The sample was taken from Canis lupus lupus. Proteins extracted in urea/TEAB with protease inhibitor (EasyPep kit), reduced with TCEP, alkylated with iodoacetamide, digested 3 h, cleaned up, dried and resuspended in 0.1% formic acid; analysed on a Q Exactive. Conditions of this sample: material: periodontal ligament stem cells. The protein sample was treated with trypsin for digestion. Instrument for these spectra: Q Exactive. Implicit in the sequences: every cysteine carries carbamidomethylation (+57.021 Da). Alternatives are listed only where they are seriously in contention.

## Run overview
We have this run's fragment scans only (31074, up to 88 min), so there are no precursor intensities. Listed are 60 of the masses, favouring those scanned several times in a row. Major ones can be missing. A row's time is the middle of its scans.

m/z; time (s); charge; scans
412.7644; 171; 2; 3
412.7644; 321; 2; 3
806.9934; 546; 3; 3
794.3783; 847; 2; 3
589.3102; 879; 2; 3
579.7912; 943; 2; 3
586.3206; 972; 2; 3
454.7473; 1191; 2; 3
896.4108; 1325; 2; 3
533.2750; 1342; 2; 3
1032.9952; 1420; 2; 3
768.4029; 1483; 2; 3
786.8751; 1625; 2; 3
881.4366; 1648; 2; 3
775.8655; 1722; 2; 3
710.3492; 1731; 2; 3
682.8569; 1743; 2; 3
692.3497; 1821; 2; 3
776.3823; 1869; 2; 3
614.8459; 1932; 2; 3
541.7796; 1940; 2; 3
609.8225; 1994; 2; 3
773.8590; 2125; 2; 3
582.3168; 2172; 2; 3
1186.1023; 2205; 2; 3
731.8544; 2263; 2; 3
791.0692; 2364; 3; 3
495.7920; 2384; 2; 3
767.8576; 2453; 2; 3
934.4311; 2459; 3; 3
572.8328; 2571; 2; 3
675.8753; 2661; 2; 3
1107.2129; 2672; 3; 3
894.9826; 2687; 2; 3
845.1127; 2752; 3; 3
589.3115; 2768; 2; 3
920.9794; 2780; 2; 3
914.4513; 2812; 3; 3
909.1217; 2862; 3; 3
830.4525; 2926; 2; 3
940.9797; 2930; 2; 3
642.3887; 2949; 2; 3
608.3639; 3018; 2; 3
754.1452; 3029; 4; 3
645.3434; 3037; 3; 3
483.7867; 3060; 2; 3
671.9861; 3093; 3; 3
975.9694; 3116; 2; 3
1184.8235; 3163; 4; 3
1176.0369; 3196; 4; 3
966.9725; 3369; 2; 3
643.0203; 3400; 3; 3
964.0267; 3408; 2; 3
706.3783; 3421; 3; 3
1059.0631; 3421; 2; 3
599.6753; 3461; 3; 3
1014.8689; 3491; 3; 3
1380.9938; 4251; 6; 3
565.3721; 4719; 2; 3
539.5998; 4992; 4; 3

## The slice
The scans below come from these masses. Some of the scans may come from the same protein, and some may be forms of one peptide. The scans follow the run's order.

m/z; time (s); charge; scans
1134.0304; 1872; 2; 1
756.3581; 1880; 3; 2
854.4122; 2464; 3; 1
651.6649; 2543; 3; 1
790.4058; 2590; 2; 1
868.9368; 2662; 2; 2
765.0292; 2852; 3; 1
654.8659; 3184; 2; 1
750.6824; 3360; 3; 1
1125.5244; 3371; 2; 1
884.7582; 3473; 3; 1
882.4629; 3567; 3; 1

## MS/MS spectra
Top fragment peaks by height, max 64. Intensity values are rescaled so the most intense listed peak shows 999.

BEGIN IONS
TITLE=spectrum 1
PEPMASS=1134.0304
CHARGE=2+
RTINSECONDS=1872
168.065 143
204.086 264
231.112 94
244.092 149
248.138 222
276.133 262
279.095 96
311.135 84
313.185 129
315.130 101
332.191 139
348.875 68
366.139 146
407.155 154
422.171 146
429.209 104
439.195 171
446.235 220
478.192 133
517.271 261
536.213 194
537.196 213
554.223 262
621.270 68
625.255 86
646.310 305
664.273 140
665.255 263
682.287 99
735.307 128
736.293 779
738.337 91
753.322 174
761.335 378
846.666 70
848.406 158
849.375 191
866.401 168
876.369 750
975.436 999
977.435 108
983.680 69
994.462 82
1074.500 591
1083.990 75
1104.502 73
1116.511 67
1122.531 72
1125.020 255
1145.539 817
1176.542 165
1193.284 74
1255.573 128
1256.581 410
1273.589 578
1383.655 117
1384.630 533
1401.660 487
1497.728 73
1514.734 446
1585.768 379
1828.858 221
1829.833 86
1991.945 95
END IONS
Peak annotations: internal DQ = 244.092, a2 = 248.138, b2 = 276.133, internal YD = 279.095, internal QAL = 313.185, internal DQA = 315.130, y3 = 332.191, internal YDQ = 407.155, b3-NH3 = 422.171, y4-NH3 = 429.209, b3 = 439.195, y4 = 446.235, internal YDQA = 478.192, y5 = 517.271, b4-H2O = 536.213, b4-NH3 = 537.196, b4 = 554.223, y6 = 646.310, b5-H2O = 664.273, b5-NH3 = 665.255, b5 = 682.287, b6-H2O = 735.307, b6-NH3 = 736.293, b6 = 753.322, y7 = 761.335, b7-NH3 = 849.375, b7 = 866.401, y8 = 876.369, y9 = 975.436, b8-NH3 = 977.435, b8 = 994.462, y10 = 1074.500, b9-H2O = 1104.502, b9 = 1122.531, precursor-H2O++ = 1125.020, y11 = 1145.539, b10-NH3 = 1176.542, y12-H2O = 1255.573, y12-NH3 = 1256.581, y12 = 1273.589, y13-H2O = 1383.655, y13-NH3 = 1384.630, y13 = 1401.660, y14-NH3 = 1497.728, y14 = 1514.734, y15 = 1585.768, y17 = 1828.858, y18 = 1991.945
Candidate: QFYDQALQQAVVDDEANNAK (prob. 99%)
Protein: Tetraspanin (A0A8C0NNR9)

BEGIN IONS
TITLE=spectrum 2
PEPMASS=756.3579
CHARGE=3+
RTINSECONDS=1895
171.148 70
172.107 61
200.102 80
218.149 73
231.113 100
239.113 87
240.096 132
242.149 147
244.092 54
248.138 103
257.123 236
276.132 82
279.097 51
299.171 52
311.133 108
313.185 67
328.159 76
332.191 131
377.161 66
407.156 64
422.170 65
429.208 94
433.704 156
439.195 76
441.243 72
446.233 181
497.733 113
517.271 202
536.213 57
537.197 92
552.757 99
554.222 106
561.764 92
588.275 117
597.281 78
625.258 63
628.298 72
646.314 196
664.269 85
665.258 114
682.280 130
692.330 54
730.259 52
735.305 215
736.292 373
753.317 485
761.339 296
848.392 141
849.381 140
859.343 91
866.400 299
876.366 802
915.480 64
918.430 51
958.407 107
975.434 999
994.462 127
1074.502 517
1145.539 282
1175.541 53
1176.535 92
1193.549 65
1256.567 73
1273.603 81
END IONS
Same neutral mass as scan 1, in a different charge state and at about the same time. Recurring here: scan 1's y5, y6, y7, y8, y9, y10, y11 and y12.
Peak annotations: internal QA-CO = 172.107, internal QA = 200.102, y2 = 218.149, internal LQ = 242.149, internal DQ = 244.092, a2 = 248.138, internal QQ = 257.123, b2 = 276.132, internal YD = 279.097, internal QAV = 299.171, internal QAL = 313.185, internal QQA = 328.159, y3 = 332.191, internal YDQ = 407.156, b3-NH3 = 422.170, y4-NH3 = 429.208, b3 = 439.195, internal QALQ = 441.243, y4 = 446.233, y5 = 517.271, b4-H2O = 536.213, b4-NH3 = 537.197, b4 = 554.222, y6-H2O = 628.298, y6 = 646.314, b5-H2O = 664.269, b5-NH3 = 665.258, b5 = 682.280, y13-H2O++ = 692.330, b6-H2O = 735.305, b6-NH3 = 736.292, b6 = 753.317, y7 = 761.339, b7-H2O = 848.392, b7-NH3 = 849.381, y8-NH3 = 859.343, b7 = 866.400, y8 = 876.366, y9-NH3 = 958.407, y9 = 975.434, b8 = 994.462, y10 = 1074.502, y11 = 1145.539, b10-H2O = 1175.541, b10-NH3 = 1176.535, b10 = 1193.549, y12-NH3 = 1256.567, y12 = 1273.603
Candidate: QFYDQALQQAVVDDEANNAK (prob. 99%)
Protein: Tetraspanin (A0A8C0NNR9)

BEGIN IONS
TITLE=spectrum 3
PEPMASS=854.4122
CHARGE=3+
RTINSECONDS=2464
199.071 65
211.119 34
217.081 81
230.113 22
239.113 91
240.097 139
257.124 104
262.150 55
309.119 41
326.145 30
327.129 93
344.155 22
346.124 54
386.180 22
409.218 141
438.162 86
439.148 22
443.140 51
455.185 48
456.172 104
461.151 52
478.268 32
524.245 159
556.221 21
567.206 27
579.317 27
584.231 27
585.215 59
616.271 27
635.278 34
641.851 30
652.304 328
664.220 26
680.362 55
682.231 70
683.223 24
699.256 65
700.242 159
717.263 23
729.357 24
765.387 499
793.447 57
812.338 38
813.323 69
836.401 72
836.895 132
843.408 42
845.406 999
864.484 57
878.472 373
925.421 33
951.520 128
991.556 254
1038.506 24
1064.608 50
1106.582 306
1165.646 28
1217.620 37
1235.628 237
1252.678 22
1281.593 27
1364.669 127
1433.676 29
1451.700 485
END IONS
Peak annotations: b3 = 386.180, y4 = 478.268, y5 = 579.317, b5 = 616.271, y6 = 680.362, b6 = 729.357, y7 = 793.447, b7 = 843.408, y8 = 864.484, y9 = 951.520, y10 = 1064.608, y11 = 1165.646, y12 = 1252.678
Candidate: TFHETLNCCGSSTLSALTTSMLK selected as M+2 (prob. 90%)
Protein: Tetraspanin (A0A8C0NNR9)

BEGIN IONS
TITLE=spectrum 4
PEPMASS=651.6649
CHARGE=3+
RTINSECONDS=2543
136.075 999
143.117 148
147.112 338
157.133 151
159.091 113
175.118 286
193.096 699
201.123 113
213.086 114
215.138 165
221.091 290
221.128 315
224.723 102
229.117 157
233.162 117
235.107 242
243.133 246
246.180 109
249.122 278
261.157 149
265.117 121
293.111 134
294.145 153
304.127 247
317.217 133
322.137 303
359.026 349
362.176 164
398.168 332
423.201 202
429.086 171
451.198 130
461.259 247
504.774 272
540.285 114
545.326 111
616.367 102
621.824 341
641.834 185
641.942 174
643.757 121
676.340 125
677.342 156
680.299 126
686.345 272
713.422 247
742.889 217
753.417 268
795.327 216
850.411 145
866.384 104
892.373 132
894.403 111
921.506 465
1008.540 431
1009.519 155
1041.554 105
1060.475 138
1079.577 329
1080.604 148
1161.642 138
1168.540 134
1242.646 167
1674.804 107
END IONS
Peak annotations: immonium Y = 136.075, y1 = 147.112, a2 = 193.096, internal LD-CO = 201.123, internal LE-CO = 215.138, b2 = 221.091, internal TF-CO = 221.128, internal LD = 229.117, internal FL-CO = 233.162, internal YA = 235.107, internal LE = 243.133, y2 = 246.180, internal TF = 249.122, internal FL = 261.157, internal YT = 265.117, internal EY = 293.111, a3 = 294.145, b3-H2O = 304.127, y3 = 317.217, b3 = 322.137, b4-H2O = 451.198, y9++ = 461.259, y10++ = 504.774, y5 = 545.326, y6 = 616.367, y12++ = 621.824, y13-H2O++ = 677.342, y13++ = 686.345, y14++ = 742.889, y7 = 753.417, y9 = 921.506, y10 = 1008.540, y11 = 1079.577, y12 = 1242.646
Candidate: GYTFLEYASPAHALDAVK (prob. 99%)
Protein: Eukaryotic translation initiation factor 3 subunit B (EIF3B, A0A8C0TBZ9)

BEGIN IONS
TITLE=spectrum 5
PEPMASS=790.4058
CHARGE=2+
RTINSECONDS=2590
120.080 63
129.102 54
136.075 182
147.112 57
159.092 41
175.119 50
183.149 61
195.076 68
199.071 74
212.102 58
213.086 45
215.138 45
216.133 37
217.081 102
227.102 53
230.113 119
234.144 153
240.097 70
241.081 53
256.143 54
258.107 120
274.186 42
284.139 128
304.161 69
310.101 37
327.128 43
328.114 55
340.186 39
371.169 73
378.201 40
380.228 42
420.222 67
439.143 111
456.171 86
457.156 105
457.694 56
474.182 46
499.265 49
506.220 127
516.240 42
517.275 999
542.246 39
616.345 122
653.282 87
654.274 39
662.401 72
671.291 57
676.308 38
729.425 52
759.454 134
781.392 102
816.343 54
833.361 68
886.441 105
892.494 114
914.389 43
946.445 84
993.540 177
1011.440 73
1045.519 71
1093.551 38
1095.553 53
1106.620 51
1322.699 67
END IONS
Peak annotations: y1-H2O = 129.102, immonium Y = 136.075, y1 = 147.112, immonium W = 159.092, internal ES-H2O = 199.071, internal IT = 215.138, y2-H2O = 216.133, internal ES = 217.081, a2 = 230.113, y2 = 234.144, b2-H2O = 240.097, b2-NH3 = 241.081, internal PW-CO = 256.143, b2 = 258.107, internal PW = 284.139, b3-H2O = 327.128, b3-NH3 = 328.114, internal PWS = 371.169, internal ITY = 378.201, y3 = 420.222, b4-H2O = 456.171, b4-NH3 = 457.156, b4 = 474.182, y4-H2O = 499.265, y4 = 517.275, y5 = 616.345, b6-NH3 = 671.291, y6 = 729.425, precursor-H2O++ = 781.392, b7-H2O = 833.361, y7 = 892.494, b8-H2O = 946.445, y8 = 993.540, b9-H2O = 1045.519, y9 = 1106.620, y11 = 1322.699
Candidate: QESEITYLVPWSK (prob. 99%)
Protein: Nipsnap homolog 3A (LOC474791, A0A8C0NV70)

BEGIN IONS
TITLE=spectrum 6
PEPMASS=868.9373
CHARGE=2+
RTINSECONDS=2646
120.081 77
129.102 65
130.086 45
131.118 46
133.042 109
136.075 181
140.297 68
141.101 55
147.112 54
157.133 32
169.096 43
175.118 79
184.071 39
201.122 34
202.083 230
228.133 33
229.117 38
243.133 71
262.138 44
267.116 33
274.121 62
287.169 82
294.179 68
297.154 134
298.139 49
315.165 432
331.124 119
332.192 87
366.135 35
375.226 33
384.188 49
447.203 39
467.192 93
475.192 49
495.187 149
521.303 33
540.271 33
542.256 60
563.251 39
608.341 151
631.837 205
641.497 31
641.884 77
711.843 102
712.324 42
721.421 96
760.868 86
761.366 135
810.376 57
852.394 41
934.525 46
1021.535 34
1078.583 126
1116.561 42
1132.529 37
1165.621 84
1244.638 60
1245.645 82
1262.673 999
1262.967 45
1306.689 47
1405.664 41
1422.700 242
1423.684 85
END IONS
Peak annotations: immonium F = 120.081, y1-H2O = 129.102, y1-NH3 = 130.086, immonium C(cam) = 133.042, y1 = 147.112, b2-H2O = 184.071, internal SL = 201.122, b2 = 202.083, internal NL = 228.133, internal LC = 274.121, a3 = 287.169, y2 = 294.179, b3-H2O = 297.154, b3-NH3 = 298.139, b3 = 315.165, a4 = 447.203, b4 = 475.192, y4 = 521.303, internal PSGSNV = 542.256, y5 = 608.341, y12++ = 631.837, y13++ = 711.843, y6 = 721.421, y8 = 934.525, y10 = 1078.583, y11 = 1165.621, y12-H2O = 1244.638, y12-NH3 = 1245.645, y12 = 1262.673, y13-NH3 = 1405.664, y13 = 1422.700
Candidate: NSLCPSGSNVISNLFK (prob. 99%)
Protein: Tetraspanin (A0A8C0NNR9)

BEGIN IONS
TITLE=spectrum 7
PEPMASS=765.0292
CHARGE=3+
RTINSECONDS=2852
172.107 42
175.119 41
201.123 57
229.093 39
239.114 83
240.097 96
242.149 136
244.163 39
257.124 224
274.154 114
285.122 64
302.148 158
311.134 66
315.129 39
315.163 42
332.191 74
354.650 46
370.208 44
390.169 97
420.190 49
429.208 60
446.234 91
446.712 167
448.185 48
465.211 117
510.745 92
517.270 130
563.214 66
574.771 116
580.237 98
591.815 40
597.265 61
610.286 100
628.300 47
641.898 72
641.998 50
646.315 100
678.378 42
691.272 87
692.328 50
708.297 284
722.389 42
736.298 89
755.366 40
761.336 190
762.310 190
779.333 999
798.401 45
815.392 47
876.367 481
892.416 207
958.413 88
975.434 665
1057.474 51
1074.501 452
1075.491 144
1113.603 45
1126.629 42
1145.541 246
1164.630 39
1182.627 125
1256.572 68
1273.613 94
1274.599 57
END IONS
Relative to scan 2, this peptide measures about 26.01 Da heavier. Shared peaks include scan 2's y4, y5, y6, y7, y8, y9, y10 and y11. Moved by the same mass: that scan's b2 to 302.148, b3 to 465.211, b4 to 580.237, b5 to 708.297, b6 to 779.333.
Peak annotations: y2-NH3 = 201.123, internal NN = 229.093, internal LQ = 242.149, internal QQ = 257.124, a2 = 274.154, b2-NH3 = 285.122, b2 = 302.148, internal DQA = 315.129, y3-NH3 = 315.163, y3 = 332.191, internal LQQ = 370.208, y4-NH3 = 429.208, y4 = 446.234, b3-NH3 = 448.185, b3 = 465.211, y5 = 517.270, b4-NH3 = 563.214, b4 = 580.237, y6-H2O = 628.300, y6 = 646.315, b5-NH3 = 691.272, y13-H2O++ = 692.328, b5 = 708.297, y7 = 761.336, b6-NH3 = 762.310, b6 = 779.333, y8 = 876.367, b7 = 892.416, y9-NH3 = 958.413, y9 = 975.434, y10-NH3 = 1057.474, y10 = 1074.501, y11 = 1145.541, y12-NH3 = 1256.572
Candidate: [+26.0157]-QFYDQALQQAVVDDEANNAK (prob. 85%)
Protein: Tetraspanin (A0A8C0NNR9)

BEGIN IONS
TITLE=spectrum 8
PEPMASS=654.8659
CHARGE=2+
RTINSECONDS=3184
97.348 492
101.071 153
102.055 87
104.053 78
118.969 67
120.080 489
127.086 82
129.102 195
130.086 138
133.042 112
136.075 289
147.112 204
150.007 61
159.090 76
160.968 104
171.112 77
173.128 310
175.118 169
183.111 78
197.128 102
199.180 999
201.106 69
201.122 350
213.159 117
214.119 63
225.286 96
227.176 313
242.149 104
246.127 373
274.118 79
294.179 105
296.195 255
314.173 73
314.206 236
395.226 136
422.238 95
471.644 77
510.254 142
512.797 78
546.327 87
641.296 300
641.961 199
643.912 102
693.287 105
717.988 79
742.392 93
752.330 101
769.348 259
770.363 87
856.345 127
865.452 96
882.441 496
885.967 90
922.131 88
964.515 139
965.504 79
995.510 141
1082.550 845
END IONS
Peak annotations: immonium Q = 101.071, immonium M = 104.053, immonium F = 120.080, y1-H2O = 129.102, y1-NH3 = 130.086, y1 = 147.112, internal LS-CO = 173.128, internal LS-H2O = 183.111, a2 = 199.180, internal LS = 201.122, b2 = 227.176, internal LQ = 242.149, y2 = 294.179, b3-H2O = 296.195, b3 = 314.206, y3 = 395.226, y4 = 510.254, y5 = 641.296, y6-NH3 = 752.330, y6 = 769.348, y7 = 882.441, y8 = 995.510, y9 = 1082.550
Candidate: LLSLLQMDTFK (prob. 99%)
Protein: Sepiapterin reductase (SPR, A0A8C0SXV3)

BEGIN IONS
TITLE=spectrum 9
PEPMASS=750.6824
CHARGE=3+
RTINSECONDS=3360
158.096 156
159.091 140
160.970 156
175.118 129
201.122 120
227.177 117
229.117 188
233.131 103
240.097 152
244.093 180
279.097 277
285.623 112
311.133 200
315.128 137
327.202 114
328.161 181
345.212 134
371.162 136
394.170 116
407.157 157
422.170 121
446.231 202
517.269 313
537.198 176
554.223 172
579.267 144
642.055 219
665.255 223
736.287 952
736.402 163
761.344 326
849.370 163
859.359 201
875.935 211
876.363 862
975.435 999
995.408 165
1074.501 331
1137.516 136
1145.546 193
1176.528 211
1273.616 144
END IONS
Against scan 1, this peptide measures about 17.02 Da lighter. The peaks in common include that scan's y4, y5, y7, y8, y9, y10, y11 and y12. Moved by the same mass: scan 1's b3 to 422.170, b4 to 537.198, b5 to 665.255, b6 to 736.287, b7 to 849.370.
Peak annotations: y2-NH3 = 201.122, internal DQ = 244.093, internal YD = 279.097, internal DQA = 315.128, internal QQA = 328.161, a3 = 394.170, internal YDQ = 407.157, b3 = 422.170, y4 = 446.231, y5 = 517.269, b4 = 537.198, internal FYDQ = 554.223, b5 = 665.255, b6 = 736.287, y7 = 761.344, b7 = 849.370, y8-NH3 = 859.359, y8 = 876.363, y9 = 975.435, y10 = 1074.501, y11 = 1145.546, b10 = 1176.528, y12 = 1273.616
Candidate: [-17.0265]-QFYDQALQQAVVDDEANNAK (prob. 99%)
Protein: Tetraspanin (A0A8C0NNR9)

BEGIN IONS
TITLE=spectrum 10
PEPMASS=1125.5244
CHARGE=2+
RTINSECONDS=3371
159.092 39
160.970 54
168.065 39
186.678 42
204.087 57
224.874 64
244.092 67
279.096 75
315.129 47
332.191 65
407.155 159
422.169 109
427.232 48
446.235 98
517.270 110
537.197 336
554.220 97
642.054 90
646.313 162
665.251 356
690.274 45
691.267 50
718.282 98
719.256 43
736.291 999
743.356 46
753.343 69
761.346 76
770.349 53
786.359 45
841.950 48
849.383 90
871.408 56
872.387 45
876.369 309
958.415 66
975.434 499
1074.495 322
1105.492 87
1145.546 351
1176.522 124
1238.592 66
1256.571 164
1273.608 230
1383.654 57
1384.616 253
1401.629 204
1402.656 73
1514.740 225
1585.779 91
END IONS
The same neutral mass as scan 9, in a different charge state and at about the same time. Recurring here: scan 9's y4, y5, y7, y8, y9, y10, y11 and y12.
Peak annotations: internal DQ = 244.092, internal YD = 279.096, internal DQA = 315.129, y3 = 332.191, internal YDQ = 407.155, b3 = 422.169, y4 = 446.235, y5 = 517.270, b4 = 537.197, internal FYDQ = 554.220, y6 = 646.313, b5 = 665.251, b6-H2O = 718.282, b6-NH3 = 719.256, b6 = 736.291, y7 = 761.346, b7 = 849.383, y8 = 876.369, y9-NH3 = 958.415, y9 = 975.434, y10 = 1074.495, b9 = 1105.492, y11 = 1145.546, b10 = 1176.522, y12-NH3 = 1256.571, y12 = 1273.608, y13-H2O = 1383.654, y13-NH3 = 1384.616, y14 = 1514.740, y15 = 1585.779
Candidate: [-17.0265]-QFYDQALQQAVVDDEANNAK (prob. 99%)
Protein: Tetraspanin (A0A8C0NNR9)

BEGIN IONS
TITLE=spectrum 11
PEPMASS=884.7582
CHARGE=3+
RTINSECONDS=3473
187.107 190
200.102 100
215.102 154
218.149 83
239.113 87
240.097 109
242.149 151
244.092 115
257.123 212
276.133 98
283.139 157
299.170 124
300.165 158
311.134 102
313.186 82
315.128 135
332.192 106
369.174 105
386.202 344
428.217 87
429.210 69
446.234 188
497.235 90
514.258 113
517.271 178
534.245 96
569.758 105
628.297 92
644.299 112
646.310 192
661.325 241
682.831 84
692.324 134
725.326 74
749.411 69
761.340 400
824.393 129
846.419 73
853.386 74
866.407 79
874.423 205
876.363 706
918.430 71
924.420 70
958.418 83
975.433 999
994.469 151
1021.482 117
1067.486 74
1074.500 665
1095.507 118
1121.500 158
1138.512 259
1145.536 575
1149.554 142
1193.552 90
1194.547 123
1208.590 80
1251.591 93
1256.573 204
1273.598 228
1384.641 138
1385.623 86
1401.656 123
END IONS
Compared with scan 2, the neutral mass is about 385.20 Da heavier. Shared peaks include that scan's y5, y6, y7, y8, y9, y10, y11 and y12. Moved by the same mass: scan 2's b2 to 661.325 (b5 here), b3 to 824.393 (b6 here), b5 to 1067.486 (b8 here), b6 to 1138.512 (b9 here), b7 to 1251.591 (b10 here).
Peak annotations: a2 = 187.107, internal QA = 200.102, b2 = 215.102, y2 = 218.149, internal LQ = 242.149, internal DQ = 244.092, internal QQ = 257.123, internal QF = 276.133, internal QAV = 299.170, internal K[+43.0058]Q = 300.165, internal QAL = 313.186, internal DQA = 315.128, y3 = 332.192, b3-NH3 = 369.174, b3 = 386.202, y4-NH3 = 429.210, y4 = 446.234, b4-NH3 = 497.235, b4 = 514.258, y5 = 517.271, b8++ = 534.245, b9++ = 569.758, y6-H2O = 628.297, b5-NH3 = 644.299, y6 = 646.310, b5 = 661.325, y13-H2O++ = 692.324, y7 = 761.340, b6 = 824.393, y8 = 876.363, y9-NH3 = 958.418, y9 = 975.433, b8 = 1067.486, y10 = 1074.500, b19-NH3++ = 1095.507, b9 = 1138.512, y11 = 1145.536, b10 = 1251.591, y12-NH3 = 1256.573, y12 = 1273.598, y13-NH3 = 1384.641, y13 = 1401.656
Candidate: DVK[+43.0058]QFYDQALQQAVVDDEANNAK (prob. 90%)
Protein: Tetraspanin (A0A8C0NNR9)

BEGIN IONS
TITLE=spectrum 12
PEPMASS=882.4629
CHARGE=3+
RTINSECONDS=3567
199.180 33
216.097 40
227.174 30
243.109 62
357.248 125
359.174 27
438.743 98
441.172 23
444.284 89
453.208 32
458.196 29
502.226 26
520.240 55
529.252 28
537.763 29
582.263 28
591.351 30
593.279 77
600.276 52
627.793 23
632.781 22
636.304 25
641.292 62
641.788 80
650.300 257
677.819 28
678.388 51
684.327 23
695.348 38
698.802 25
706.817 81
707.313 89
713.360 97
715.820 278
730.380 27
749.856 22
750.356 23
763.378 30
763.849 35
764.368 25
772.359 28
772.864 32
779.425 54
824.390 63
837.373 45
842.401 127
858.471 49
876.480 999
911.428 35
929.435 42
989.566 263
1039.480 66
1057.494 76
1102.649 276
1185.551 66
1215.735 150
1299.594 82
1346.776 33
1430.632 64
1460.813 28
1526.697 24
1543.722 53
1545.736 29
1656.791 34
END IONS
Peak annotations: internal LL-CO = 199.180, internal SQ = 216.097, internal LL = 227.174, internal QN = 243.109, y3 = 357.248, internal NML = 359.174, y8++ = 438.743, y4 = 444.284, b4 = 453.208, internal SQQN = 458.196, b9-H2O++ = 520.240, b9++ = 529.252, b5-H2O = 582.263, y5 = 591.351, b10++ = 593.279, b5 = 600.276, b11-H2O++ = 641.292, b11-NH3++ = 641.788, b11++ = 650.300, b6-H2O = 695.348, b12-H2O++ = 706.817, b12-NH3++ = 707.313, b6 = 713.360, b12++ = 715.820, b13-NH3++ = 763.849, b13++ = 772.359, b13++ M+1 = 772.864, y7 = 779.425, b7-H2O = 824.390, b7 = 842.401, y8-H2O = 858.471, y8 = 876.480, b8-H2O = 911.428, b8 = 929.435, y9 = 989.566, b9-H2O = 1039.480, b9 = 1057.494, y10 = 1102.649, b10 = 1185.551, y11 = 1215.735, b11 = 1299.594, y12 = 1346.776, b12 = 1430.632, y13 = 1460.813, b13-NH3 = 1526.697, b13 = 1543.722, b14 = 1656.791
Candidate: ESVHFLESQQNMLLIPTSFSPLK (prob. 99%)
Protein: Nipsnap homolog 3A (LOC474791, A0A8C0NV70)

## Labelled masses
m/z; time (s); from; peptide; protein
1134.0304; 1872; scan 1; QFYDQALQQAVVDDEANNAK; Tetraspanin (A0A8C0NNR9)
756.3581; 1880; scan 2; QFYDQALQQAVVDDEANNAK; Tetraspanin (A0A8C0NNR9)
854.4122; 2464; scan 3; TFHETLNCCGSSTLSALTTSMLK selected as M+2; Tetraspanin (A0A8C0NNR9)
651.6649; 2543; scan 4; GYTFLEYASPAHALDAVK; EIF3B
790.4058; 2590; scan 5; QESEITYLVPWSK; Nipsnap homolog 3A (A0A8C0NV70)
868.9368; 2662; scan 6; NSLCPSGSNVISNLFK; Tetraspanin (A0A8C0NNR9)
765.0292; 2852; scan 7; [+26.0157]-QFYDQALQQAVVDDEANNAK; Tetraspanin (A0A8C0NNR9)
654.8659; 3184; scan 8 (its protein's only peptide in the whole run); LLSLLQMDTFK; SPR (rests on one peptide)
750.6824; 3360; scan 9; [-17.0265]-QFYDQALQQAVVDDEANNAK; Tetraspanin (A0A8C0NNR9)
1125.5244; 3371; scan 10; [-17.0265]-QFYDQALQQAVVDDEANNAK; Tetraspanin (A0A8C0NNR9)
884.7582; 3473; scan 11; DVK[+43.0058]QFYDQALQQAVVDDEANNAK; Tetraspanin (A0A8C0NNR9)
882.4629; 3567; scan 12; ESVHFLESQQNMLLIPTSFSPLK; Nipsnap homolog 3A (A0A8C0NV70)

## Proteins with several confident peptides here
- Scans 1, 2, 3, 6, 7, 9, 10 and 11: 4 peptides of Tetraspanin (A0A8C0NNR9). These scans cover residues 427-449 and 454-492 of its 541 residues.
- Scans 5 and 12: 2 peptides of Nipsnap homolog 3A (LOC474791, A0A8C0NV70). These scans cover residues 124-136 and 225-247 of its 247 residues.